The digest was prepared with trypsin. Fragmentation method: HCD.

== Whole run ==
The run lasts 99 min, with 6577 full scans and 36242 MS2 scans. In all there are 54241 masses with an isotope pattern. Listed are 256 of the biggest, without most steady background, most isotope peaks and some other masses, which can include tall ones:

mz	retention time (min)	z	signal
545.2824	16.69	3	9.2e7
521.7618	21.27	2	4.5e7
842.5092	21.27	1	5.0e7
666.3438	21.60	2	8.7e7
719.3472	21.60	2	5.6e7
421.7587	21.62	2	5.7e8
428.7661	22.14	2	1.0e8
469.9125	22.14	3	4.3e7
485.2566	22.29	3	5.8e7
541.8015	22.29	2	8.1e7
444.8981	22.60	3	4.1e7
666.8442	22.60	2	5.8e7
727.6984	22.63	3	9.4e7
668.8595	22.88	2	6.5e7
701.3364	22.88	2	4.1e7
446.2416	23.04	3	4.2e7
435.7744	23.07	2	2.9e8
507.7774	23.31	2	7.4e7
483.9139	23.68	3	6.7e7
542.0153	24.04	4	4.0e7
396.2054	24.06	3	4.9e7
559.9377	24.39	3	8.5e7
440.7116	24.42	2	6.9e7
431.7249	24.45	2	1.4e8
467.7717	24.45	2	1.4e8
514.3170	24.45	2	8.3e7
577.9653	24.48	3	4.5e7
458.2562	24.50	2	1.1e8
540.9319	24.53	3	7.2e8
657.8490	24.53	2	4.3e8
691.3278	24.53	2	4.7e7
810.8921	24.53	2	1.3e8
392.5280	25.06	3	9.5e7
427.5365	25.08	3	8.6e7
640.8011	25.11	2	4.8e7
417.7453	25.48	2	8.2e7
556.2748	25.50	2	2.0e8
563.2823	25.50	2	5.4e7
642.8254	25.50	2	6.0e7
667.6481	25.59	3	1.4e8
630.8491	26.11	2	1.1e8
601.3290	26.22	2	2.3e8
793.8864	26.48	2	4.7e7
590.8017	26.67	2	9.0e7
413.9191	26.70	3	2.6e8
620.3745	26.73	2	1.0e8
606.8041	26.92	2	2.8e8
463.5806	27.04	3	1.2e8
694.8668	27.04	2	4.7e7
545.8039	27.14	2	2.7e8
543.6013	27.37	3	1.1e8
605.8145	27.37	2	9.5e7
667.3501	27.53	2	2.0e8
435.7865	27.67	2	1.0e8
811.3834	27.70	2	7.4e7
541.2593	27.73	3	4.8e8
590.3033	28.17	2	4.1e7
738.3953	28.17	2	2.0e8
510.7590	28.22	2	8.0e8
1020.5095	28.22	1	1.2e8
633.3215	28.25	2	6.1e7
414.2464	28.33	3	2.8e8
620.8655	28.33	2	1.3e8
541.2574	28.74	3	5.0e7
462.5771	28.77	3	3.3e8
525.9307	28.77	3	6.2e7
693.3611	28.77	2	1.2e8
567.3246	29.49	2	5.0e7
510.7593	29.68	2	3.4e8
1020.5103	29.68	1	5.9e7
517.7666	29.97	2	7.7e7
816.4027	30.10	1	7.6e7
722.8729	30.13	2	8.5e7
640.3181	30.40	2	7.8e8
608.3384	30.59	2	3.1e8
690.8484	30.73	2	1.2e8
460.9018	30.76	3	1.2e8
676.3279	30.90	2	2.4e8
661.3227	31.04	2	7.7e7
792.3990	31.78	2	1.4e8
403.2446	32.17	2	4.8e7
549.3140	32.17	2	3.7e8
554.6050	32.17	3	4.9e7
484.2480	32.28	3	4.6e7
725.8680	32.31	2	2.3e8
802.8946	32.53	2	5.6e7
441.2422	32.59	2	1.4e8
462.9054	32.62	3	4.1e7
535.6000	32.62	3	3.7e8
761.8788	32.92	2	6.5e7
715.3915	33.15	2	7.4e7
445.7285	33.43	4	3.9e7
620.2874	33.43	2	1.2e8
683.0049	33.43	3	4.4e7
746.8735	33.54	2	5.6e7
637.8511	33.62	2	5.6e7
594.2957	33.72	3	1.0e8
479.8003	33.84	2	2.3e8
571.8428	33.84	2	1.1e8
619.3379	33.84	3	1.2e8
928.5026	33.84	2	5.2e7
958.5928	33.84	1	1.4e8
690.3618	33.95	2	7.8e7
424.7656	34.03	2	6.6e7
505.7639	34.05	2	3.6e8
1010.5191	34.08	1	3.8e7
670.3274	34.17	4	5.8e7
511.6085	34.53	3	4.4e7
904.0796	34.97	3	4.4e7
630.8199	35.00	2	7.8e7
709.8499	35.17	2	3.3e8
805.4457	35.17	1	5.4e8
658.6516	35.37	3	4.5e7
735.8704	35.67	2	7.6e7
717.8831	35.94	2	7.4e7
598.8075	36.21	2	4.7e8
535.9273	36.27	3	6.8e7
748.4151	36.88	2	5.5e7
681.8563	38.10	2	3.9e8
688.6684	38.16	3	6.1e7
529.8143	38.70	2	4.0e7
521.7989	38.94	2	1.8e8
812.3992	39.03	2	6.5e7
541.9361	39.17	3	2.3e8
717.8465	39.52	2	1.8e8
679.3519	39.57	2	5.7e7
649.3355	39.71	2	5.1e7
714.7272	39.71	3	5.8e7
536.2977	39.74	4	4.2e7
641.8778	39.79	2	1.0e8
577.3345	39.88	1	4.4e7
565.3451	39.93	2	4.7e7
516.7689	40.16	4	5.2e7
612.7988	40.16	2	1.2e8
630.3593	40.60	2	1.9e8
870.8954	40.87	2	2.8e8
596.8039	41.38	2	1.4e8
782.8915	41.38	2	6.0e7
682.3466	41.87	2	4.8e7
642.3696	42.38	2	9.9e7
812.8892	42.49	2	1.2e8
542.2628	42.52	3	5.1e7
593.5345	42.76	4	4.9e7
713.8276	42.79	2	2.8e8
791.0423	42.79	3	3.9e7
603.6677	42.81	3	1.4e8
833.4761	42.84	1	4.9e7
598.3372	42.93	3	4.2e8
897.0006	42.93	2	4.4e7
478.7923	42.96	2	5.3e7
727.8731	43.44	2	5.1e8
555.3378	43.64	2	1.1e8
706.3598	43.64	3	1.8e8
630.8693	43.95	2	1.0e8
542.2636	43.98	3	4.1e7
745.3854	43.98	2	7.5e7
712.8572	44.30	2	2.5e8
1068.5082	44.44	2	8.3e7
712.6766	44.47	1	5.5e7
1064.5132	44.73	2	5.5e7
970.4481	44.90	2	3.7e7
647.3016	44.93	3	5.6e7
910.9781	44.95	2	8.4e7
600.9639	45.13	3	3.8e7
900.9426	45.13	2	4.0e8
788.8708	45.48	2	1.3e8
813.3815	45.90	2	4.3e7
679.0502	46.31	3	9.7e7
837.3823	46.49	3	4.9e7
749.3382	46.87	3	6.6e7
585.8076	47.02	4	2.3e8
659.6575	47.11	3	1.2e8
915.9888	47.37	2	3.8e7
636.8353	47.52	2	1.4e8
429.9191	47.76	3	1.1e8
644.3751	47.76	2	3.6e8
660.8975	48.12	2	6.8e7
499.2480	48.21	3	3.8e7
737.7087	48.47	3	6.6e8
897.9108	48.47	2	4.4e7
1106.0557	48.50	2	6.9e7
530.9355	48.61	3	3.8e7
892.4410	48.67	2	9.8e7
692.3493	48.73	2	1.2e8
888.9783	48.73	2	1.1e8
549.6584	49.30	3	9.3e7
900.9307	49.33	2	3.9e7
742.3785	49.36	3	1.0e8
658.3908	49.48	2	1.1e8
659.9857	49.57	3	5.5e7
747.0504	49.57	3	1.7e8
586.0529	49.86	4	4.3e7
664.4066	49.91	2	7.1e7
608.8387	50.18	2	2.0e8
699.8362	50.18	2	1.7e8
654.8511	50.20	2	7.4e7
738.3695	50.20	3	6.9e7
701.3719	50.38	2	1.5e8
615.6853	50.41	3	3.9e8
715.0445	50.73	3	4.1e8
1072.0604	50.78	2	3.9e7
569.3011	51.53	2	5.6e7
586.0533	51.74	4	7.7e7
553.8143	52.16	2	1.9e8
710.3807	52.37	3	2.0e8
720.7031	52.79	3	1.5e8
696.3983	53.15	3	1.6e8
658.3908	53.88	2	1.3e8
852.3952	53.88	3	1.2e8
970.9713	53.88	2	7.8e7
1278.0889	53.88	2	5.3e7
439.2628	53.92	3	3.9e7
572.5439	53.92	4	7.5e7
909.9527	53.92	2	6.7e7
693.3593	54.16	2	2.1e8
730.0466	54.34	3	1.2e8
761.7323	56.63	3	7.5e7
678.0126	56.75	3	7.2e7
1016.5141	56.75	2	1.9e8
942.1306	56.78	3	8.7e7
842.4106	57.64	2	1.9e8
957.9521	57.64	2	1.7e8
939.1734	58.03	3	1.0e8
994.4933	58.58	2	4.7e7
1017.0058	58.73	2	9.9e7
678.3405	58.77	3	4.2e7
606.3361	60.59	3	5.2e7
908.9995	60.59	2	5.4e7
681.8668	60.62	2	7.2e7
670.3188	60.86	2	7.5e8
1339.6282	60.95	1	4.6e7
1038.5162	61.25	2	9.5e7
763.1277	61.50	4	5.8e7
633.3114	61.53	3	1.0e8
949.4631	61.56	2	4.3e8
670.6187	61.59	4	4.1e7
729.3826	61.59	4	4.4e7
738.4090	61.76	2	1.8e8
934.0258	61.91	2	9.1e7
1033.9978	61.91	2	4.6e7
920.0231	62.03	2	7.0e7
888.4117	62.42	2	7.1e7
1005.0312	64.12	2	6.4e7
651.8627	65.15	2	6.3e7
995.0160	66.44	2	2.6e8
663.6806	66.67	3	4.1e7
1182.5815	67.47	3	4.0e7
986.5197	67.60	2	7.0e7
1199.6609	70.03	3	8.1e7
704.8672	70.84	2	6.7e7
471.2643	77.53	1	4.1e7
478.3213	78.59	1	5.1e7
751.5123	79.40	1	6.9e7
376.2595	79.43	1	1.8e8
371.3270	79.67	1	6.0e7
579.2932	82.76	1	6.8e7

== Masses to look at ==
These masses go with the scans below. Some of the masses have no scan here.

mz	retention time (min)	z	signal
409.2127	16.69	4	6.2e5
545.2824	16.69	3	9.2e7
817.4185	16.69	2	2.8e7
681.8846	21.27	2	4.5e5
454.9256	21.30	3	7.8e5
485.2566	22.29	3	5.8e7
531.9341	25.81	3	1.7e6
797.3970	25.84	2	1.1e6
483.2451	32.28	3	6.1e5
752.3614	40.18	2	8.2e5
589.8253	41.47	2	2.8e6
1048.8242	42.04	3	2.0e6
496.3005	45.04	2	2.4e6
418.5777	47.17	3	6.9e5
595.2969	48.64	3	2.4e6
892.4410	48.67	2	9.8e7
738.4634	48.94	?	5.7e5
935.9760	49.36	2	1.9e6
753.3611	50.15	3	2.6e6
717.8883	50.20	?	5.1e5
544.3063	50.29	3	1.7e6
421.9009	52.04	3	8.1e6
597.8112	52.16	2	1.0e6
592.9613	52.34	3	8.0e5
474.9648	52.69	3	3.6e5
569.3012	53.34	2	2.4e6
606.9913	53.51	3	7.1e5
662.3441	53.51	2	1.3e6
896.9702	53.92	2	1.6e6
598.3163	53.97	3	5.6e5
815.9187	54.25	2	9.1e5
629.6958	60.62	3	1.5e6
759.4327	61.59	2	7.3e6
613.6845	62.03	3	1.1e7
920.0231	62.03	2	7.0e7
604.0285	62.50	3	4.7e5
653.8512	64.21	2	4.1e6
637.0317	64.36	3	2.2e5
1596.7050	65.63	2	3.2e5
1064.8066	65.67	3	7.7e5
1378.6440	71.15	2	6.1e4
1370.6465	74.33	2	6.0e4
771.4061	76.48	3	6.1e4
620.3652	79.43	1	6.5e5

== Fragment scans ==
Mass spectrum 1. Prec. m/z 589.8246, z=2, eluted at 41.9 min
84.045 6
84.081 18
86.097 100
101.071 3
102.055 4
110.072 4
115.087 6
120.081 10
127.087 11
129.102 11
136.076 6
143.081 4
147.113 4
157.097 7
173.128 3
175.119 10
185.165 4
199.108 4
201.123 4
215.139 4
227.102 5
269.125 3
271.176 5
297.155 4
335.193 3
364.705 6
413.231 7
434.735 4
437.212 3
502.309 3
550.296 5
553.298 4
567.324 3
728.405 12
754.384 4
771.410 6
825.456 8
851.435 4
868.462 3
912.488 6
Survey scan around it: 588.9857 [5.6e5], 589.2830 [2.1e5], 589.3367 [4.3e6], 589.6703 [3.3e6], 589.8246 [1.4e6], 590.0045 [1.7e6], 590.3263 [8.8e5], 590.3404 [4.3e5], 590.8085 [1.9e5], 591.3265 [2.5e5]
Peptide matches:
- AALEQIFASTK (0.90)
Marked peaks: [(84.045, "immonium E-H2O"), (84.081, "immonium K-NH3"), (86.097, "immonium L/I"), (101.071, "immonium Q"), (102.055, "immonium E"), (115.087, "a2"), (120.081, "immonium F"), (129.102, "y1-H2O"), (143.081, "b2"), (147.113, "y1"), (335.193, "y3"), (553.298, "y5")]

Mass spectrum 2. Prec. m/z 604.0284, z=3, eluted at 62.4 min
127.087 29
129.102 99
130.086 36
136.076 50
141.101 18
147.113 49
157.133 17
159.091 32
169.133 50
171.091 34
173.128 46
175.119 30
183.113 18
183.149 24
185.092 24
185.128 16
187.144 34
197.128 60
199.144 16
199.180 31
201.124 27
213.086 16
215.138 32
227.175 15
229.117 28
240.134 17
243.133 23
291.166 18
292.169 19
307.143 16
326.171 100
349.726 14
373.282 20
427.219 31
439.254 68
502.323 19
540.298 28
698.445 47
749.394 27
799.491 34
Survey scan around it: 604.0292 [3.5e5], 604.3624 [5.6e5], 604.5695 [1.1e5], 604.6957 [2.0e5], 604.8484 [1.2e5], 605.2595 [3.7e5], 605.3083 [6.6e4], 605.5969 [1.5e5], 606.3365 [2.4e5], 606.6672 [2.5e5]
Peptide matches:
- INK(+43.01)GTVEIITPVELIK (0.30)
- (+43.01)-INKGTVEIITPVELIK (0.10)
Positional isomers that this scan does not fully resolve.
Marked peaks, assuming the first: [(129.102, "y1-H2O"), (130.086, "y1-NH3"), (147.113, "y1"), (187.144, "y3²⁺"), (349.726, "y6²⁺"), (373.282, "y3"), (502.323, "y4"), (698.445, "y6"), (799.491, "y7")]

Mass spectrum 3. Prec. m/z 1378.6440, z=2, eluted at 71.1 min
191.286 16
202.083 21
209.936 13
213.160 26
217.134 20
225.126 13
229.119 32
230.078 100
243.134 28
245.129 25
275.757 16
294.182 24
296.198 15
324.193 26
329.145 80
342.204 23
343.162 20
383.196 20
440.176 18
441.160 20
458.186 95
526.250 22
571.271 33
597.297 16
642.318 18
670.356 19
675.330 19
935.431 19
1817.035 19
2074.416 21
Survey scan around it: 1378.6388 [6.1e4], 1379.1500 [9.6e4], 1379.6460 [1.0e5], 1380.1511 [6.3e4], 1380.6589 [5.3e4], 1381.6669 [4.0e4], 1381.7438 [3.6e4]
Peptide matches:
- NDVELVAINDPFITTDYM(+15.99)TYMFK (0.45)
- NDVELVAINDPFITTDYMTYM(+15.99)FK (0.15)
Positional isomers that this scan does not fully resolve.
Marked peaks, assuming the first: [(202.083, "a2"), (213.160, "int LV"), (217.134, "int PF-CO"), (229.119, "int VE"), (230.078, "b2"), (243.134, "int EL"), (245.129, "int PF"), (294.182, "y2"), (324.193, "int VEL-H2O"), (329.145, "b3"), (342.204, "int VEL"), (343.162, "int IND"), (440.176, "b4-H2O"), (441.160, "b4-NH3"), (458.186, "b4"), (571.271, "b5"), (675.330, "int PFITTD"), (935.431, "y7-CH4SO")]

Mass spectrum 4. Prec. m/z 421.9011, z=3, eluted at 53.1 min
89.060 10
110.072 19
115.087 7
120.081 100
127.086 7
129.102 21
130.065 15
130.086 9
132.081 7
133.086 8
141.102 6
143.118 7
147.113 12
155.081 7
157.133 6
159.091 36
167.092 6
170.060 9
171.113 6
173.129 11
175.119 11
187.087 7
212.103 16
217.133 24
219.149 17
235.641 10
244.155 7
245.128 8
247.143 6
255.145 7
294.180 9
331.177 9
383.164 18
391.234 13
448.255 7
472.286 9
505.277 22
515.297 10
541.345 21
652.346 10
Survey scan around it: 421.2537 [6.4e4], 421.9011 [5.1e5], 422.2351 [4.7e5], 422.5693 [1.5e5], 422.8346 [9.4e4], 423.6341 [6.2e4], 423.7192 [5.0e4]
Peptide matches:
- KSLWPFGGPFK (0.99)
Marked peaks: [(120.081, "immonium F"), (127.086, "int GP-CO"), (129.102, "y1-H2O"), (130.086, "y1-NH3"), (147.113, "y1"), (155.081, "int GP"), (159.091, "immonium W"), (212.103, "int GGP"), (217.133, "int PF-CO"), (245.128, "int PF"), (294.180, "y2"), (391.234, "y3"), (448.255, "y4"), (505.277, "y5"), (515.297, "b4"), (652.346, "y6")]

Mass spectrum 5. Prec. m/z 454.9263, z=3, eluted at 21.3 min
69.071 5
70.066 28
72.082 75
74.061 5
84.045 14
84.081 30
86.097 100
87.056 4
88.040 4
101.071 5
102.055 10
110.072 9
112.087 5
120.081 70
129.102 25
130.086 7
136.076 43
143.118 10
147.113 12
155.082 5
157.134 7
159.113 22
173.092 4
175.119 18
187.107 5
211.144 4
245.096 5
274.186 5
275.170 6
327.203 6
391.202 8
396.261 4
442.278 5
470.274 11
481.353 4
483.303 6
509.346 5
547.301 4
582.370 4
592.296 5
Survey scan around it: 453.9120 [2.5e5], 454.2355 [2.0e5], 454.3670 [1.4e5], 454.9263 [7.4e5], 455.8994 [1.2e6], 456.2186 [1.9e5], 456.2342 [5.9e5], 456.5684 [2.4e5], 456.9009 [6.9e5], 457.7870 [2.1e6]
Peptide matches:
- KGPLIVYSTEGAK (0.90)
Marked peaks: [(70.066, "immonium P"), (72.082, "immonium V"), (74.061, "y1²⁺"), (84.045, "immonium E-H2O"), (84.081, "immonium K-NH3"), (86.097, "immonium L/I"), (102.055, "immonium E"), (129.102, "y1-H2O"), (130.086, "y1-NH3"), (136.076, "immonium Y"), (147.113, "y1"), (155.082, "int GP"), (211.144, "int PL"), (275.170, "y3"), (396.261, "b4"), (481.353, "a5"), (509.346, "b5"), (592.296, "y6")]

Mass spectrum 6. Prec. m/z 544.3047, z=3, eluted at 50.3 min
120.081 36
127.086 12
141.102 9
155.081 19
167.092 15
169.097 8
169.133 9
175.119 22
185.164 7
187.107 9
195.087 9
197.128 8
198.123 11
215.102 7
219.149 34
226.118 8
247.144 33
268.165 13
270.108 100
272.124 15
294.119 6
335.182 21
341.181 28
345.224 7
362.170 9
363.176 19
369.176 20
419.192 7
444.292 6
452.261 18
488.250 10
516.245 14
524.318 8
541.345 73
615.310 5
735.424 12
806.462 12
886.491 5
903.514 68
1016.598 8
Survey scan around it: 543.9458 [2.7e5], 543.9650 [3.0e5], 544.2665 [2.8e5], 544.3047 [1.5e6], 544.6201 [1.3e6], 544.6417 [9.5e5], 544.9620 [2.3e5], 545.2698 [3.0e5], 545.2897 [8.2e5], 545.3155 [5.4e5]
Peptide matches:
- PGDVFVIPAGHPVAVR (0.99)
Marked peaks: [(120.081, "immonium F"), (127.086, "a2"), (141.102, "int PA-CO"), (155.081, "b2"), (167.092, "int GH-CO"), (169.097, "int PA"), (169.133, "int PV-CO"), (175.119, "y1"), (187.107, "int DV-CO"), (195.087, "int GH"), (197.128, "int PV"), (215.102, "int DV"), (219.149, "int VF-CO"), (226.118, "int PAG"), (247.144, "int VF"), (268.165, "int PVA"), (270.108, "b3"), (272.124, "int GDV"), (341.181, "a4"), (345.224, "y3"), (362.170, "int DVF"), (363.176, "int PAGH"), (369.176, "b4"), (419.192, "int GDVF"), (444.292, "y4"), (452.261, "y9²⁺"), (488.250, "a5"), (516.245, "b5"), (524.318, "y5-NH3"), (541.345, "y5"), (615.310, "b6"), (735.424, "y7"), (806.462, "y8"), (886.491, "y9-NH3"), (903.514, "y9"), (1016.598, "y10")]

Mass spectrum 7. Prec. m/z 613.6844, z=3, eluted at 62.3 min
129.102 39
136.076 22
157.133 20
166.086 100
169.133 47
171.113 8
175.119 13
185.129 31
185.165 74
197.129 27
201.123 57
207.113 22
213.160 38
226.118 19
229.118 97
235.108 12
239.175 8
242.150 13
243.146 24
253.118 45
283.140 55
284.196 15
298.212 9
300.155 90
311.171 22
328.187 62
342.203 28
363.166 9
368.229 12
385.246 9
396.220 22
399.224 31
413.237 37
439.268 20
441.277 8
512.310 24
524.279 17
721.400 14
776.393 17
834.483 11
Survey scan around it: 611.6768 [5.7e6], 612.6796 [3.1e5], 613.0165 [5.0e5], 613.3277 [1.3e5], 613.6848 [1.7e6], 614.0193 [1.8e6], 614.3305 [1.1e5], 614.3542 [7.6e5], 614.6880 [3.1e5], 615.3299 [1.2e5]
Peptide matches:
- VLDLAIPVNKPGQLQSF (0.90)
Marked peaks: [(166.086, "y1"), (185.165, "a2"), (213.160, "b2"), (235.108, "y2-H2O"), (253.118, "y2"), (283.140, "int PGQ"), (298.212, "int LAI"), (300.155, "int DLA"), (311.171, "int PVN"), (328.187, "b3"), (342.203, "int LDL"), (363.166, "y3-H2O"), (413.237, "int LDLA"), (439.268, "int PVNK"), (512.310, "b5"), (524.279, "int PGQLQ"), (776.393, "y7")]

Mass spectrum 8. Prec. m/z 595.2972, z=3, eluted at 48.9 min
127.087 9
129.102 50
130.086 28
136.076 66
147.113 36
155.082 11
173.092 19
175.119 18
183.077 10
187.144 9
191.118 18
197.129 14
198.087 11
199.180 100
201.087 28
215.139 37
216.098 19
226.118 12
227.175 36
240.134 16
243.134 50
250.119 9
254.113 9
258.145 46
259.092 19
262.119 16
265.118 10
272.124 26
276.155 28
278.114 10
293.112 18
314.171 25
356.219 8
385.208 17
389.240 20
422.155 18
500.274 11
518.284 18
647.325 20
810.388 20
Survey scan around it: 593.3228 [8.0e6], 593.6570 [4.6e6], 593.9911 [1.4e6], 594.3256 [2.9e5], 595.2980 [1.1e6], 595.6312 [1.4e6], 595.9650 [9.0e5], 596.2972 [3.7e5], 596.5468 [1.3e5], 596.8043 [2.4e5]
Peptide matches:
- ILEAAFNTNYEEIEK (0.99)
Marked peaks: [(129.102, "y1-H2O"), (130.086, "y1-NH3"), (136.076, "immonium Y"), (147.113, "y1"), (173.092, "int EA-CO"), (183.077, "int EA-H2O"), (198.087, "int NT-H2O"), (199.180, "a2"), (201.087, "int EA"), (215.139, "int LE-CO"), (216.098, "int NT"), (227.175, "b2"), (243.134, "int LE"), (250.119, "int NY-CO"), (254.113, "int EAA-H2O"), (258.145, "y2-H2O"), (259.092, "int EE"), (262.119, "int FN"), (265.118, "int YE-CO"), (272.124, "int EAA"), (276.155, "y2"), (278.114, "int NY"), (293.112, "int YE"), (314.171, "int LEA"), (356.219, "b3"), (385.208, "int LEAA"), (389.240, "y3"), (422.155, "int YEE"), (500.274, "y4-H2O"), (518.284, "y4"), (647.325, "y5"), (810.388, "y6")]

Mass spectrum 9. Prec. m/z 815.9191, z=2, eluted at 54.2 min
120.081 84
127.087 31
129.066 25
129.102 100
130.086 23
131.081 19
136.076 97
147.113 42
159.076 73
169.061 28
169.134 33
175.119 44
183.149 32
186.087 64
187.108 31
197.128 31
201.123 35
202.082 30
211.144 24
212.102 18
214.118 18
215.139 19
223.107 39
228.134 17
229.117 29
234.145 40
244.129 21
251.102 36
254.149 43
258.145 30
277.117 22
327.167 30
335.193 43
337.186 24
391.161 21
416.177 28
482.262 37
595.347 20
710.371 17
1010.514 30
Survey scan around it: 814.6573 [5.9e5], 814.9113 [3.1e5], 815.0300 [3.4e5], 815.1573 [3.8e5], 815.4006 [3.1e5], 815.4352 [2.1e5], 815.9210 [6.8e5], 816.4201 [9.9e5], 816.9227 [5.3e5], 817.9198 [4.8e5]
Peptide matches:
- TGVSYISNVDLFTSK (0.99)
Marked peaks: [(120.081, "immonium F"), (129.102, "y1-H2O"), (130.086, "y1-NH3"), (131.081, "a2"), (136.076, "immonium Y"), (147.113, "y1"), (159.076, "b2"), (187.108, "int VS"), (201.123, "int IS"), (202.082, "int SN"), (214.118, "int NV"), (223.107, "int SY-CO"), (229.117, "int DL"), (234.145, "y2"), (244.129, "int GVS"), (251.102, "int SY"), (258.145, "b3"), (327.167, "b4-H2O"), (335.193, "y3"), (416.177, "int SNVD"), (482.262, "y4"), (595.347, "y5"), (710.371, "y6"), (1010.514, "y9")]

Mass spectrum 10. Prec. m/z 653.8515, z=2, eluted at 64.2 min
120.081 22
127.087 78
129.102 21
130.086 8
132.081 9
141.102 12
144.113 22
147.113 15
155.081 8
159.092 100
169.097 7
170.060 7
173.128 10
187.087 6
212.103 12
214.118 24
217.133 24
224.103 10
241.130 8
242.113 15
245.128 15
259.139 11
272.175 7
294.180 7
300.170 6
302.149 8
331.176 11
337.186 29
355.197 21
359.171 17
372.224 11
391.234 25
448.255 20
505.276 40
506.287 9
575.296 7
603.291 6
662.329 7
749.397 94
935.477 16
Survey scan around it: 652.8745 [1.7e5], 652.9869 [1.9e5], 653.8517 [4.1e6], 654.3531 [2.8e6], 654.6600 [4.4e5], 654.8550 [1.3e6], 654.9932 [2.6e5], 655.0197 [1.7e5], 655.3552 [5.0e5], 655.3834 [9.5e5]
Relative to scan 4, this peptide measures about 43.01 Da heavier. Recurring here: that scan's y1, y2, y3, y4 and y5.
Peptide matches:
- K(+43.01)SLWPFGGPFK (0.75)
- (+43.01)-KSLWPFGGPFK (0.15)
Positional isomers that this scan does not fully resolve.
Marked peaks, assuming the first: [(120.081, "immonium F"), (127.087, "int GP-CO"), (129.102, "y1-H2O"), (130.086, "y1-NH3"), (144.113, "a1"), (147.113, "y1"), (155.081, "int GP"), (159.092, "immonium W"), (212.103, "int GGP"), (217.133, "int PF-CO"), (241.130, "b2-H2O"), (242.113, "b2-NH3"), (245.128, "int PF"), (259.139, "b2"), (272.175, "int LW-CO"), (294.180, "y2"), (300.170, "int LW"), (302.149, "int PFG"), (355.197, "b3-NH3"), (359.171, "int PFGG"), (372.224, "b3"), (391.234, "y3"), (448.255, "y4"), (505.276, "y5"), (603.291, "int PFGGPF"), (749.397, "y7"), (935.477, "y8")]

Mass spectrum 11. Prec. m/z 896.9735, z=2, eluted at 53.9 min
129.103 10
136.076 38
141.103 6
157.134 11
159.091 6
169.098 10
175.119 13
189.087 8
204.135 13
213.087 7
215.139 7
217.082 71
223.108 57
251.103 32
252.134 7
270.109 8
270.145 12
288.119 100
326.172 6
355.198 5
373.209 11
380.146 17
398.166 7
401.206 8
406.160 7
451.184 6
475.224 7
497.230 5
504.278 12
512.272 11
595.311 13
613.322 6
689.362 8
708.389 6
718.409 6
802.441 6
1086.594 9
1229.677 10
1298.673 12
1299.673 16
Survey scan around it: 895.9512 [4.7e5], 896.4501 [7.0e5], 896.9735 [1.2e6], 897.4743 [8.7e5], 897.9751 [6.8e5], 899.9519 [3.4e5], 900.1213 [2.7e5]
Peptide matches:
- TDAIYPATLETISNVGK (0.90)
Marked peaks: [(129.103, "y1-H2O"), (136.076, "immonium Y"), (141.103, "int PA-CO"), (169.098, "int PA"), (189.087, "a2"), (204.135, "y2"), (215.139, "int TL"), (217.082, "b2"), (252.134, "int PAT-H2O"), (270.109, "b3-H2O"), (270.145, "int PAT"), (288.119, "b3"), (373.209, "a4"), (401.206, "b4"), (504.278, "y5"), (512.272, "int PATLE"), (613.322, "int PATLET"), (718.409, "y7"), (1229.677, "y12")]

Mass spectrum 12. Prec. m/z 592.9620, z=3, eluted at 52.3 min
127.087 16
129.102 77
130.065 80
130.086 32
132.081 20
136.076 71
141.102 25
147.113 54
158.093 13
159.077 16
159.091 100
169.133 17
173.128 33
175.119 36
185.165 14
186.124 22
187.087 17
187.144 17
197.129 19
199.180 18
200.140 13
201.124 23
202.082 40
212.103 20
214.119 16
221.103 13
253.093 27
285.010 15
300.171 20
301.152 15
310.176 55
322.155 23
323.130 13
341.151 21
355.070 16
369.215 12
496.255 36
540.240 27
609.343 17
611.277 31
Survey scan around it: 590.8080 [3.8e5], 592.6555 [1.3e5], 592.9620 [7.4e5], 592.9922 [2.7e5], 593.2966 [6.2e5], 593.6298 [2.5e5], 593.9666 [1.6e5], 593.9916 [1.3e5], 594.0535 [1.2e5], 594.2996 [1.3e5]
Peptide matches:
- SSLHDAWASNVIWYK (0.90)
Marked peaks: [(129.102, "y1-H2O"), (130.086, "y1-NH3"), (136.076, "immonium Y"), (147.113, "y1"), (159.091, "immonium W"), (301.152, "int SNV"), (310.176, "y2"), (496.255, "y3"), (540.240, "b5"), (609.343, "y4"), (611.277, "b6")]

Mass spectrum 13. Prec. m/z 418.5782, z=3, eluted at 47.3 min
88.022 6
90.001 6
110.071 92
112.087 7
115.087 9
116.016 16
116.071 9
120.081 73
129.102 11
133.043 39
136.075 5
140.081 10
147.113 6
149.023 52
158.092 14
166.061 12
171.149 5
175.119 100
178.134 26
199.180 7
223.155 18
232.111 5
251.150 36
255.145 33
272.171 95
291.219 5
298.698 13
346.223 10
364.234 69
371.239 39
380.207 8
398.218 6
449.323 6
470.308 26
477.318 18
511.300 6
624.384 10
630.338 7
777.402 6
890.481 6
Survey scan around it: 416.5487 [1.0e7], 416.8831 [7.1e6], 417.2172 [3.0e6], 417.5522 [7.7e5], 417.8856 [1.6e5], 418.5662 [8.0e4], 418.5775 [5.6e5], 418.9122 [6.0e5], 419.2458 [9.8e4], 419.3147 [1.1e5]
Peptide matches:
- LIHLFC(+57.02)VVPR (0.98)
Marked peaks: [(110.071, "immonium H"), (112.087, "immonium R-NH3"), (120.081, "immonium F"), (133.043, "immonium C(cam)"), (158.092, "y1-NH3"), (175.119, "y1"), (199.180, "a2"), (223.155, "int IH-CO"), (251.150, "int IH"), (255.145, "y2-NH3"), (272.171, "y2"), (346.223, "b3-H2O"), (364.234, "b3"), (371.239, "y3"), (398.218, "int HLF"), (449.323, "a4"), (470.308, "y4"), (477.318, "b4"), (511.300, "int IHLF"), (624.384, "b5"), (630.338, "y5"), (777.402, "y6")]

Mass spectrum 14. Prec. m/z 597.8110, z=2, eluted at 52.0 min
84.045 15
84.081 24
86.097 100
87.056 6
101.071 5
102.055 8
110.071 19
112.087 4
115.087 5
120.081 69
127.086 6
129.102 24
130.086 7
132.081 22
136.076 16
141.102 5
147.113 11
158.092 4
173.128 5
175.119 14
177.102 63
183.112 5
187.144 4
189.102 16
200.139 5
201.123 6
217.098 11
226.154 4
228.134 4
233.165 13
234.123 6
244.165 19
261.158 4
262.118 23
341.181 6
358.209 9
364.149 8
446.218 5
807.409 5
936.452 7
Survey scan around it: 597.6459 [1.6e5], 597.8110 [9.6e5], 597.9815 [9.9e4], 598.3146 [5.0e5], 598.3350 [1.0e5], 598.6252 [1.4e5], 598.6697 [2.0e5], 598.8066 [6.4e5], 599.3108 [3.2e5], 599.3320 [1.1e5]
Peptide matches:
- (+57.02)-FGVTDFINPK (0.35)
Marked peaks: [(84.081, "immonium K-NH3"), (86.097, "immonium L/I"), (87.056, "immonium N"), (120.081, "immonium F"), (129.102, "y1-H2O"), (130.086, "y1-NH3"), (147.113, "y1"), (173.128, "int VT-CO"), (177.102, "a1"), (183.112, "int VT-H2O"), (200.139, "int IN-CO"), (201.123, "int VT"), (226.154, "y2-H2O"), (228.134, "int IN"), (233.165, "int FI-CO"), (234.123, "a2"), (244.165, "y2"), (261.158, "int FI"), (262.118, "b2"), (341.181, "y3-NH3"), (358.209, "y3"), (364.149, "int TDF")]

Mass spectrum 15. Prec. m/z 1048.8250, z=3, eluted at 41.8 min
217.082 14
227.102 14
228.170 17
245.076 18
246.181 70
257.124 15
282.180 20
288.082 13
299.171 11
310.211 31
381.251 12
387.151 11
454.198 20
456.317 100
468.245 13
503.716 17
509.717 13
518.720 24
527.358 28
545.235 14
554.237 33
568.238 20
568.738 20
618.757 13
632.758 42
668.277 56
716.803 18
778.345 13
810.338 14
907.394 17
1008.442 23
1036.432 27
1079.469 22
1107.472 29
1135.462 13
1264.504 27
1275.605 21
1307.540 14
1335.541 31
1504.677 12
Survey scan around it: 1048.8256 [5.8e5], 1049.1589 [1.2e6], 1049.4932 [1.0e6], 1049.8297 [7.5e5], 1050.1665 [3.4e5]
Peptide matches:
- (+42.01)-ADPEHREEEEAPVVGDDEDTGAQVAPIVK (0.90)
Marked peaks: [(217.082, "int DT"), (227.102, "int PE"), (228.170, "y2-H2O"), (245.076, "int DE"), (246.181, "y2"), (257.124, "int GAQ"), (282.180, "int API"), (288.082, "int GDD"), (299.171, "int AQV"), (310.211, "int PIV"), (381.251, "int VAPI"), (387.151, "int VGDD"), (456.317, "y4"), (468.245, "int PVVGD"), (503.716, "b8²⁺"), (527.358, "y5"), (568.238, "b9²⁺"), (568.738, "b9²⁺ isotope"), (632.758, "b10²⁺"), (668.277, "b11²⁺"), (716.803, "b12²⁺"), (778.345, "int PEHREE"), (1107.472, "a9"), (1135.462, "b9"), (1264.504, "b10"), (1335.541, "b11")]

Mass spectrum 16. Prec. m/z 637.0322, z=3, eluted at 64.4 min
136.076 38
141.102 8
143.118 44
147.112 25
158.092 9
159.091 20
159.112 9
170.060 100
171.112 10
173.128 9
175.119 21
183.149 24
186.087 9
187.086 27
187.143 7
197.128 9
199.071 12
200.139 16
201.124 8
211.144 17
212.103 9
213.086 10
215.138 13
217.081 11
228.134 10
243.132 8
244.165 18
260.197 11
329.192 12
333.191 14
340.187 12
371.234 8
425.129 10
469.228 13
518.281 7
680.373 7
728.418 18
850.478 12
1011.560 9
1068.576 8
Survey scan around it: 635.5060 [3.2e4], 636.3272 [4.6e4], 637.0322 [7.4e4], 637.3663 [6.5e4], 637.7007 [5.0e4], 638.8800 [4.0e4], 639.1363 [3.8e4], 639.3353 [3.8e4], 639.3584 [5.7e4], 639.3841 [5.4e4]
Peptide matches:
- GITLRPPDFALPIEELK (0.90)
Marked peaks: [(143.118, "a2"), (147.112, "y1"), (171.112, "b2"), (244.165, "a3"), (260.197, "y2"), (340.187, "int PIE"), (469.228, "int PIEE"), (518.281, "y4"), (728.418, "y6"), (850.478, "b8"), (1068.576, "b10")]

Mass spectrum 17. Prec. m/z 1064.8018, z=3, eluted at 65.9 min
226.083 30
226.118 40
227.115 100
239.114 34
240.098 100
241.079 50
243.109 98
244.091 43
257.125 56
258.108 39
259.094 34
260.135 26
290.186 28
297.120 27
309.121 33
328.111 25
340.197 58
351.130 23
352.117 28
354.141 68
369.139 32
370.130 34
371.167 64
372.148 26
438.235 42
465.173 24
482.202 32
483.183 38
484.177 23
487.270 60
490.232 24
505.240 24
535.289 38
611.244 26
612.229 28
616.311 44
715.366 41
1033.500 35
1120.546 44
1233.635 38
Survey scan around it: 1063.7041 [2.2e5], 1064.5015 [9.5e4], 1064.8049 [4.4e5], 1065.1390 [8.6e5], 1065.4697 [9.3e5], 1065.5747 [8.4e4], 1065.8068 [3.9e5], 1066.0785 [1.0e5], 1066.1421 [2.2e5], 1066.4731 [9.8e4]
Peptide matches:
- GGQQQEEESEEQNEGNSVLSGFNVEFLAH (0.90)
Marked peaks: [(226.083, "b3-NH3"), (227.115, "y2"), (240.098, "int QE-H2O"), (243.109, "b3"), (244.091, "int NE"), (257.125, "int QQ"), (258.108, "int QE"), (259.094, "int EE"), (340.197, "y3"), (354.141, "b4-NH3"), (371.167, "b4"), (482.202, "b5-NH3"), (487.270, "y4"), (490.232, "int FNVE"), (611.244, "b6-NH3"), (616.311, "y5"), (715.366, "y6"), (1033.500, "y9"), (1120.546, "y10"), (1233.635, "y11")]

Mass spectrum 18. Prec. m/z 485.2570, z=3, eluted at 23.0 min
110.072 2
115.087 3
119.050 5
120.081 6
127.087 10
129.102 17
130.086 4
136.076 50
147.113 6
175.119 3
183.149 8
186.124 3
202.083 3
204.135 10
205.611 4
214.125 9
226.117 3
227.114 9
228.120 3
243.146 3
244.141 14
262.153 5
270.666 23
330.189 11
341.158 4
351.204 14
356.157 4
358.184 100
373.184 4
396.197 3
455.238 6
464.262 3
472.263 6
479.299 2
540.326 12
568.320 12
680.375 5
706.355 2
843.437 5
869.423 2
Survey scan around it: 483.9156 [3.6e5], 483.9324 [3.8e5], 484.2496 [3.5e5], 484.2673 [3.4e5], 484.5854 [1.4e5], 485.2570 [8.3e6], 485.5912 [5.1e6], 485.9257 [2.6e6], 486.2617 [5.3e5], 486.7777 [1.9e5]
Peptide matches: unidentified

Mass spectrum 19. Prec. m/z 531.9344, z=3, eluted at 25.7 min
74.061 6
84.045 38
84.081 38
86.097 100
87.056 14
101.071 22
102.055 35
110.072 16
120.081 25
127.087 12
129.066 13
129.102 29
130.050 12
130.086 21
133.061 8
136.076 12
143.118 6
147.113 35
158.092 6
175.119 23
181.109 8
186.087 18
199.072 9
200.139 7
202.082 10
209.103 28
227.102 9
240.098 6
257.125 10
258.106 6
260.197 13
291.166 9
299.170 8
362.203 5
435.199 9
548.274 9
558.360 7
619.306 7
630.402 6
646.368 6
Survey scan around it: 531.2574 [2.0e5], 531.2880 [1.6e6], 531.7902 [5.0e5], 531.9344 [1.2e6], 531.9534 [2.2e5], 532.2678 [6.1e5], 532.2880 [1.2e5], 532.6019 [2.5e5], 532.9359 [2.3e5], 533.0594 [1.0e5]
Peptide matches:
- HAPEIEQGLADAAGSK (0.90)
Marked peaks: [(74.061, "y1²⁺"), (84.045, "immonium E-H2O"), (84.081, "immonium K-NH3"), (86.097, "immonium L/I"), (101.071, "immonium Q"), (102.055, "immonium E"), (110.072, "immonium H"), (129.102, "y1-H2O"), (130.086, "y1-NH3"), (147.113, "y1"), (181.109, "a2"), (209.103, "b2"), (258.106, "int ADA"), (291.166, "y3"), (299.170, "int QGL"), (362.203, "y4"), (435.199, "b4"), (619.306, "y7")]

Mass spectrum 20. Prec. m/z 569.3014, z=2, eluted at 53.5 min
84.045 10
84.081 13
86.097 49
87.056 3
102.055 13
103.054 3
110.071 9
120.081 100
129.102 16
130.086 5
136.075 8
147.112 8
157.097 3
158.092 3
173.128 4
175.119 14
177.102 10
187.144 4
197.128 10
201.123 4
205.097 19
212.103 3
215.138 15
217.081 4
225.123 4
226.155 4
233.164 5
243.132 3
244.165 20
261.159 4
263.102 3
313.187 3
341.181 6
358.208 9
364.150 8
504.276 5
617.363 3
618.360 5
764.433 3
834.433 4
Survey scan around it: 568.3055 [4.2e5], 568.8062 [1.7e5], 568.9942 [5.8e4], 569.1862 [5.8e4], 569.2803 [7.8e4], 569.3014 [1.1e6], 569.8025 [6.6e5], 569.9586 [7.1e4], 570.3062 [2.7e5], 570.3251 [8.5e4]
Peptide matches:
- FGVTDFINPK (0.99)
Marked peaks: [(84.081, "immonium K-NH3"), (86.097, "immonium L/I"), (87.056, "immonium N"), (120.081, "immonium F"), (129.102, "y1-H2O"), (130.086, "y1-NH3"), (147.112, "y1"), (157.097, "int GV"), (173.128, "int VT-CO"), (177.102, "a2"), (201.123, "int VT"), (205.097, "b2"), (212.103, "int NP"), (217.081, "int TD"), (226.155, "y2-H2O"), (233.164, "int FI-CO"), (244.165, "y2"), (261.159, "int FI"), (263.102, "int DF"), (341.181, "y3-NH3"), (358.208, "y3"), (364.150, "int TDF"), (618.360, "y5"), (834.433, "y7")]

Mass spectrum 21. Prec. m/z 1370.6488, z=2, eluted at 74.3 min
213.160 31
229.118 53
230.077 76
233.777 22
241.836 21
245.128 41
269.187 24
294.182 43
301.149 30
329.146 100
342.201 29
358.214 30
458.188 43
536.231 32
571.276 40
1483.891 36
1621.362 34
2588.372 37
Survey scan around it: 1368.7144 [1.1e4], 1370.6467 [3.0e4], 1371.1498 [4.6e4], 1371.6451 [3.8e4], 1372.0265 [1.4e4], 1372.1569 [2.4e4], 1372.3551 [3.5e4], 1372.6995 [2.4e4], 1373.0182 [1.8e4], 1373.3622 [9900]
Peptide matches:
- NDVELVAINDPFITTDYMTYMFK (0.60)
Marked peaks: [(213.160, "int LV"), (229.118, "int VE"), (230.077, "b2"), (245.128, "int PF"), (294.182, "y2"), (301.149, "a3"), (329.146, "b3"), (342.201, "int VEL"), (358.214, "int PFI"), (458.188, "b4"), (571.276, "b5")]

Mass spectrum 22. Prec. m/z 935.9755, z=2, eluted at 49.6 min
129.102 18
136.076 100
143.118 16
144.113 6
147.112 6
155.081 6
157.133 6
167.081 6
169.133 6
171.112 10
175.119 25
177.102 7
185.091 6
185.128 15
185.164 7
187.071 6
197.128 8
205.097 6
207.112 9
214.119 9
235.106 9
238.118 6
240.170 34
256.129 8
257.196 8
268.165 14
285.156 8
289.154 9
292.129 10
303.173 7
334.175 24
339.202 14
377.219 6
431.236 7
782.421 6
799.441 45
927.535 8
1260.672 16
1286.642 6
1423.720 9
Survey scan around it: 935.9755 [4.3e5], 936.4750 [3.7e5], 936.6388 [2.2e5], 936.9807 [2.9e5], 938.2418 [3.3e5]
Peptide matches: no confident match

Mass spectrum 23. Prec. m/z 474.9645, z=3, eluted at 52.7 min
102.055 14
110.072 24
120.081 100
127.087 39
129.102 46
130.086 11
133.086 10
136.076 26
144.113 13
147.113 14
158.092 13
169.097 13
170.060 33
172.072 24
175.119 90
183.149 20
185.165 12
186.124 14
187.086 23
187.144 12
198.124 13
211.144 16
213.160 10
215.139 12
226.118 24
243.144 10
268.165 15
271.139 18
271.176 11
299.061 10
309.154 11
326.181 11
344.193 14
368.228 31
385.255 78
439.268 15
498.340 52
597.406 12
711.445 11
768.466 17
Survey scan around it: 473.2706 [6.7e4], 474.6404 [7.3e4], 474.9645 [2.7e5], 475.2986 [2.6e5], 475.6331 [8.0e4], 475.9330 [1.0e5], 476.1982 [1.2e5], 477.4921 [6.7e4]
Peptide matches:
- K(+43.01)ATLVVGNVLPLR (0.50)
- (+43.01)-KATLVVGNVLPLR (0.20)
- (+43.01)-KATLVVGNVLPIR (0.15)
Marked peaks, assuming the first: [(144.113, "a1"), (158.092, "y1-NH3"), (172.072, "int GN"), (175.119, "y1"), (183.149, "int LP-CO"), (185.165, "int LV-CO"), (187.144, "int TL-CO"), (211.144, "int LP"), (213.160, "int LV"), (215.139, "int TL"), (226.118, "b2-NH3"), (243.144, "b2"), (271.139, "int VGN"), (271.176, "y2-NH3"), (326.181, "b3-H2O"), (344.193, "b3"), (368.228, "y3-NH3"), (385.255, "y3"), (439.268, "b4-H2O"), (498.340, "y4"), (597.406, "y5"), (711.445, "y6"), (768.466, "y7")]

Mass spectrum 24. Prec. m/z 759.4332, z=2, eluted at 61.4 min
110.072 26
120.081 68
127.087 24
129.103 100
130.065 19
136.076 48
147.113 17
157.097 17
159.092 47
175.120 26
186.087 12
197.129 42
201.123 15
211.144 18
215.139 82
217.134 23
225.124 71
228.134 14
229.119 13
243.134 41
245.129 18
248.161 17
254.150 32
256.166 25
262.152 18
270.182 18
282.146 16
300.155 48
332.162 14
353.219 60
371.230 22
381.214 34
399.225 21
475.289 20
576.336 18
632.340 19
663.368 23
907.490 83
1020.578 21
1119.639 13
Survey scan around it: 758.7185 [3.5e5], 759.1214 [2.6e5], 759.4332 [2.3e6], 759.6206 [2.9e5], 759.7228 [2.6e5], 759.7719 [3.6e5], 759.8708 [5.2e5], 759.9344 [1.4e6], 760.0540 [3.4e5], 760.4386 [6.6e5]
Peptide matches:
- ELGVVLPFSTGGLTK (0.99)
Marked peaks: [(120.081, "immonium F"), (129.103, "y1-H2O"), (147.113, "y1"), (157.097, "int GV"), (211.144, "int LP"), (215.139, "a2"), (217.134, "int PF-CO"), (225.124, "b2-H2O"), (228.134, "int GGL"), (243.134, "b2"), (245.129, "int PF"), (248.161, "y2"), (256.166, "int GVV"), (270.182, "int LGV"), (282.146, "b3-H2O"), (300.155, "b3"), (332.162, "int PFS"), (371.230, "a4"), (381.214, "b4-H2O"), (399.225, "b4"), (475.289, "y5"), (576.336, "y6"), (663.368, "y7"), (907.490, "y9"), (1020.578, "y10"), (1119.639, "y11")]

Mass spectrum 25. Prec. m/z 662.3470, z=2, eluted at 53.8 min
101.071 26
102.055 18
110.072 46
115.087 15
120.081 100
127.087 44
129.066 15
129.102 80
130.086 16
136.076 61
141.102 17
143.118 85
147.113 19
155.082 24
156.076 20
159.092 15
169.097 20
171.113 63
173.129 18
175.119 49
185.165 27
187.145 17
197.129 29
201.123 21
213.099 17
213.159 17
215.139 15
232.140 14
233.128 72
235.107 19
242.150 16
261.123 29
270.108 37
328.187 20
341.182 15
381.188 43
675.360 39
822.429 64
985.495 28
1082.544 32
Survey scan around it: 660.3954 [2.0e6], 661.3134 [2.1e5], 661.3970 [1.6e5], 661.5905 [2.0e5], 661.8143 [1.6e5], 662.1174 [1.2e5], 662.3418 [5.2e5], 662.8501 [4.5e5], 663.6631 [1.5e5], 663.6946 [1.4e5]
Peptide matches:
- GLAPYFGC(+71.04)IVGR (0.70)
Marked peaks: [(120.081, "immonium F"), (136.076, "immonium Y"), (141.102, "int AP-CO"), (143.118, "a2"), (169.097, "int AP"), (171.113, "b2"), (175.119, "y1"), (185.165, "int IV-CO"), (213.159, "int IV"), (232.140, "y2"), (233.128, "int PY-CO"), (242.150, "b3"), (261.123, "int PY"), (675.360, "y6"), (822.429, "y7"), (985.495, "y8"), (1082.544, "y9")]

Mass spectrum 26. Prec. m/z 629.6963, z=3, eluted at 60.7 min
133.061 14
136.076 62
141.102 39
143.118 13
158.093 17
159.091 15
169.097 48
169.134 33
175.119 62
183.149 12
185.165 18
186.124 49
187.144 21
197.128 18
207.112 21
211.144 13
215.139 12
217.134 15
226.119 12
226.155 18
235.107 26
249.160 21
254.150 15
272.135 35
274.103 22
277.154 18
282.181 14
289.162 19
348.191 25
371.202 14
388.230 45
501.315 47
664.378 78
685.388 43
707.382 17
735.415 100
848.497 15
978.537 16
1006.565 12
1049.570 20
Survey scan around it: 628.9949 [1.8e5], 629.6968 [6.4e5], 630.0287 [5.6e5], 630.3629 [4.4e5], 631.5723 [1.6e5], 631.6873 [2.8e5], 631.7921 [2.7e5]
Peptide matches:
- GDTIK(+57.02)LPVGTIAYLVNR (0.60)
- (+57.02)-GDTIKLPVGTIAYLVNR (0.10)
Positional isomers that this scan does not fully resolve.
Marked peaks, assuming the first: [(136.076, "immonium Y"), (158.093, "y1-NH3"), (169.134, "int PV-CO"), (175.119, "y1"), (183.149, "int LP-CO"), (187.144, "int TI-CO"), (197.128, "int PV"), (207.112, "int AY-CO"), (211.144, "int LP"), (215.139, "int TI"), (235.107, "int AY"), (249.160, "int YL-CO"), (254.150, "int PVG"), (272.135, "y2-NH3"), (274.103, "b3"), (277.154, "int YL"), (289.162, "y2"), (348.191, "int IAY"), (371.202, "y3-NH3"), (388.230, "y3"), (501.315, "y4"), (664.378, "y5"), (685.388, "b6"), (735.415, "y6"), (848.497, "y7"), (1006.565, "y9")]

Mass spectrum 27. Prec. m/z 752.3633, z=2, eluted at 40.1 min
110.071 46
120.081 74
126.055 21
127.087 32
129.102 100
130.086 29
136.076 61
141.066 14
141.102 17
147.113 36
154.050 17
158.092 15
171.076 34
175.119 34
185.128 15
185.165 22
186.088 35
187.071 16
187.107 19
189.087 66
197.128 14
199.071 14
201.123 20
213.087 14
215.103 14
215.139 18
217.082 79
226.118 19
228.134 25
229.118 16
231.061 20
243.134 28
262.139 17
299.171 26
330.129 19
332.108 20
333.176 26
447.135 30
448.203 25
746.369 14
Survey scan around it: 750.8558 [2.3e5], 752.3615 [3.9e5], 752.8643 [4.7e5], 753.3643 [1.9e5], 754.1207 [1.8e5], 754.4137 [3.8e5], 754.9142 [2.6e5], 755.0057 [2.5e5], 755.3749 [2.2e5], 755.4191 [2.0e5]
Peptide matches:
- SEDDVVIANLDADK (0.99)
Marked peaks: [(129.102, "y1-H2O"), (130.086, "y1-NH3"), (147.113, "y1"), (189.087, "a2"), (199.071, "b2-H2O"), (217.082, "b2"), (262.139, "y2"), (299.171, "int IAN"), (330.129, "int DDV"), (332.108, "b3"), (333.176, "y3"), (447.135, "b4"), (448.203, "y4"), (746.369, "y7")]

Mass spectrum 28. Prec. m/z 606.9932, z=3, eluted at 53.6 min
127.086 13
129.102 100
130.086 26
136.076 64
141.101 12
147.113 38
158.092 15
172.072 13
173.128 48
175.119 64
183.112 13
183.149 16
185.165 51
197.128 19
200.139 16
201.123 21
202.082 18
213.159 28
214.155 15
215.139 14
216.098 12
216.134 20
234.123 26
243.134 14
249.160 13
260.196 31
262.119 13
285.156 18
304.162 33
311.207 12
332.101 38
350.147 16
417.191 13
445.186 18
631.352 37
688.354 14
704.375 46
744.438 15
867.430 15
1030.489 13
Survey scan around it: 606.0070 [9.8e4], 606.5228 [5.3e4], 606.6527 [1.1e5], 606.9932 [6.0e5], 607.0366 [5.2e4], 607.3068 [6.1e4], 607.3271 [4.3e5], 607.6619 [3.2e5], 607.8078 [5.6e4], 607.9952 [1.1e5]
Peptide matches:
- SKIETELSNIC(+57.02)NGILK (0.90)
Marked peaks: [(129.102, "y1-H2O"), (130.086, "y1-NH3"), (147.113, "y1"), (216.134, "b2"), (260.196, "y2"), (311.207, "b3-H2O"), (688.354, "b6"), (704.375, "y6")]

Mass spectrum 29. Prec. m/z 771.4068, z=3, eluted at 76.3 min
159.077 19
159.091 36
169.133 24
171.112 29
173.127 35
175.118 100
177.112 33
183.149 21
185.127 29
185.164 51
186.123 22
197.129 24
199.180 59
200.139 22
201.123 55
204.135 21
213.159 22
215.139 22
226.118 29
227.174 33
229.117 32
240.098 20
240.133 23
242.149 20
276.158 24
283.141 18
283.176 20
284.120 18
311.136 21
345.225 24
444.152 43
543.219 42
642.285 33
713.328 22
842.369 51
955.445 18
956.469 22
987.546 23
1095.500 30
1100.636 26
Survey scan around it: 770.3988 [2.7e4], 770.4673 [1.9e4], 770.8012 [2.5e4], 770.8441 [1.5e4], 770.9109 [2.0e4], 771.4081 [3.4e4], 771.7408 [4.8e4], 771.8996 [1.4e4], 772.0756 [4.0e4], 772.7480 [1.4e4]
Peptide matches:
- (+27.99)-DYHVVAEIASVLSAEELLAVR (0.85)
Marked peaks: [(175.118, "y1"), (345.225, "y3"), (444.152, "b3"), (543.219, "b4"), (642.285, "b5"), (713.328, "b6"), (842.369, "b7"), (955.445, "b8"), (987.546, "y9"), (1095.500, "b10-H2O"), (1100.636, "y10")]

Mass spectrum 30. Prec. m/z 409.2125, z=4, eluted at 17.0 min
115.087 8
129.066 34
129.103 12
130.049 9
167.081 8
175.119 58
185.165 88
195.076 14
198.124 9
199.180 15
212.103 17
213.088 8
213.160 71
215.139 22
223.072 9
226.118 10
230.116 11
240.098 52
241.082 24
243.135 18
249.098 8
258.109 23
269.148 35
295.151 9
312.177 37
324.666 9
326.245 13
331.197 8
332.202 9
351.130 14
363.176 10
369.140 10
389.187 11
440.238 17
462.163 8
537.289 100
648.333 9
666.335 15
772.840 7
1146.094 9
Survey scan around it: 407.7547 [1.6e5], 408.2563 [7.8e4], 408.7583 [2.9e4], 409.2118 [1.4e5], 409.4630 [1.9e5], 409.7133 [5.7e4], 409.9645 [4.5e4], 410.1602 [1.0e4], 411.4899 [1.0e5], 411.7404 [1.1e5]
Peptide matches:
- VLLEQQEQEPQHR (0.99)
Marked peaks: [(175.119, "y1"), (185.165, "a2"), (198.124, "int PQ-CO"), (213.160, "b2"), (215.139, "int LE-CO"), (226.118, "int PQ"), (240.098, "int EQ-H2O"), (243.135, "int LE"), (258.109, "int EQ"), (269.148, "y4²⁺"), (295.151, "y2-NH3"), (312.177, "y2"), (324.666, "y5-H2O²⁺"), (326.245, "b3"), (363.176, "int PQH"), (389.187, "y6-NH3²⁺"), (440.238, "y3"), (537.289, "y4"), (666.335, "y5")]

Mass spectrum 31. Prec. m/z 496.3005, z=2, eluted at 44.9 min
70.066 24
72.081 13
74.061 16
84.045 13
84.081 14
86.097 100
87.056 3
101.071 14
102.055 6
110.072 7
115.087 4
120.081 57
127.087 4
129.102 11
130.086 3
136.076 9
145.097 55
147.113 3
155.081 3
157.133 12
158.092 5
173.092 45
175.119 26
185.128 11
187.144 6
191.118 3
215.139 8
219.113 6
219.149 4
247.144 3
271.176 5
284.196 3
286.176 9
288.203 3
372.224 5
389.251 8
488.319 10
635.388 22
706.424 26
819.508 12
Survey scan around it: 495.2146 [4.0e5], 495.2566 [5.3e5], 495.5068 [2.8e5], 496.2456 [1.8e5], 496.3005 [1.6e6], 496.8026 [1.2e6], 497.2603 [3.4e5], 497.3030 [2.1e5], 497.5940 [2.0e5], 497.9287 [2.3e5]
Peptide matches:
- TALAFVTLR (0.99)
Marked peaks: [(72.081, "immonium V"), (74.061, "a1"), (86.097, "immonium L/I"), (120.081, "immonium F"), (145.097, "a2"), (155.081, "b2-H2O"), (157.133, "int AL-CO"), (158.092, "y1-NH3"), (173.092, "b2"), (175.119, "y1"), (185.128, "int AL"), (187.144, "int TL-CO"), (191.118, "int AF-CO"), (215.139, "int TL"), (219.113, "int AF"), (219.149, "int FV-CO"), (247.144, "int FV"), (271.176, "y2-NH3"), (286.176, "b3"), (288.203, "y2"), (372.224, "y3-NH3"), (389.251, "y3"), (488.319, "y4"), (635.388, "y5"), (706.424, "y6"), (819.508, "y7")]

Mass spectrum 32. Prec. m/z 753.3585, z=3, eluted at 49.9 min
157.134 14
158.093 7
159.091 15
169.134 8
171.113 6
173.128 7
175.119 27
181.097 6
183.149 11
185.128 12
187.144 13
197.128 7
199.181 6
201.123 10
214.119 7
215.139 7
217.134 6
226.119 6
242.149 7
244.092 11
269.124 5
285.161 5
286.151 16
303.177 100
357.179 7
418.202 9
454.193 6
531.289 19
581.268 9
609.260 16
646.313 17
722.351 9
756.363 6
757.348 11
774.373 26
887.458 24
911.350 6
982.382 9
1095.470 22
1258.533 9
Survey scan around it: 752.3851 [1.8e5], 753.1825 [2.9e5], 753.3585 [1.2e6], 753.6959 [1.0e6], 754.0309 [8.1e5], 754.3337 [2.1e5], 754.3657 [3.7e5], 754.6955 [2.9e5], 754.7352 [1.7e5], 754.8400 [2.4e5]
Peptide matches:
- IAGDDHLSNGDYLIQDLDQR (0.99)
Marked peaks: [(157.134, "a2"), (158.093, "y1-NH3"), (173.128, "int LS-CO"), (175.119, "y1"), (185.128, "b2"), (201.123, "int LS"), (242.149, "b3"), (244.092, "int QD"), (286.151, "y2-NH3"), (303.177, "y2"), (357.179, "b4"), (418.202, "y3"), (454.193, "b5-H2O"), (531.289, "y4"), (581.268, "a6"), (609.260, "b6"), (646.313, "y5"), (722.351, "b7"), (756.363, "y6-H2O"), (757.348, "y6-NH3"), (774.373, "y6"), (887.458, "y7"), (1095.470, "b11"), (1258.533, "b12")]

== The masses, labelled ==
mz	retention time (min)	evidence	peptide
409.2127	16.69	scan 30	VLLEQQEQEPQHR
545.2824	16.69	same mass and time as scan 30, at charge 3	VLLEQQEQEPQHR
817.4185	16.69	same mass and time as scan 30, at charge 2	VLLEQQEQEPQHR
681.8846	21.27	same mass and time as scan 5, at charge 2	KGPLIVYSTEGAK
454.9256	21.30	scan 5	KGPLIVYSTEGAK
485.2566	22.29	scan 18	no label
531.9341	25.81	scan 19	HAPEIEQGLADAAGSK
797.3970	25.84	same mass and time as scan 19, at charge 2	HAPEIEQGLADAAGSK
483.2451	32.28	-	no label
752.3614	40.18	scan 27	SEDDVVIANLDADK
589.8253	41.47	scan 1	AALEQIFASTK
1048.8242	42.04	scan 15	(+42.01)-ADPEHREEEEAPVVGDDEDTGAQVAPIVK
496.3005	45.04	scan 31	TALAFVTLR
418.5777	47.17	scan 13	LIHLFC(+57.02)VVPR
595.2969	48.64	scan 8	ILEAAFNTNYEEIEK
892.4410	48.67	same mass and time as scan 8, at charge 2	ILEAAFNTNYEEIEK
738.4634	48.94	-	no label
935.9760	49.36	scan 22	no label
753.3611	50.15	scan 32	IAGDDHLSNGDYLIQDLDQR
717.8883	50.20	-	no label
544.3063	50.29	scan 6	PGDVFVIPAGHPVAVR
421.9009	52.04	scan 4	KSLWPFGGPFK
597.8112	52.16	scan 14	(+57.02)-FGVTDFINPK (only a guess)
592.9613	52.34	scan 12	SSLHDAWASNVIWYK
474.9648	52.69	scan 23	K(+43.01)ATLVVGNVLPLR (site uncertain)
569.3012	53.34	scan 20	FGVTDFINPK
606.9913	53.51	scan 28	SKIETELSNIC(+57.02)NGILK
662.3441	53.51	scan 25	GLAPYFGC(+71.04)IVGR (uncertain)
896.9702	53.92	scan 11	TDAIYPATLETISNVGK
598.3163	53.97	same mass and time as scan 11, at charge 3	TDAIYPATLETISNVGK
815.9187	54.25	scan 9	TGVSYISNVDLFTSK
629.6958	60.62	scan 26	GDTIK(+57.02)LPVGTIAYLVNR (uncertain)
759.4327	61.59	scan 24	ELGVVLPFSTGGLTK
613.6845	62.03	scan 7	VLDLAIPVNKPGQLQSF
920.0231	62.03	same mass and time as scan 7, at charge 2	VLDLAIPVNKPGQLQSF
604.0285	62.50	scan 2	INK(+43.01)GTVEIITPVELIK (only a guess)
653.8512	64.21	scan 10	K(+43.01)SLWPFGGPFK (site uncertain)
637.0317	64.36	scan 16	GITLRPPDFALPIEELK
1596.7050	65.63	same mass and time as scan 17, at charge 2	GGQQQEEESEEQNEGNSVLSGFNVEFLAH
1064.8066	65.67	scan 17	GGQQQEEESEEQNEGNSVLSGFNVEFLAH
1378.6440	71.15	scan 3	NDVELVAINDPFITTDYM(+15.99)TYMFK (only a guess)
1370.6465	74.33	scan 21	NDVELVAINDPFITTDYMTYMFK (uncertain)
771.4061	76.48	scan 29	(+27.99)-DYHVVAEIASVLSAEELLAVR
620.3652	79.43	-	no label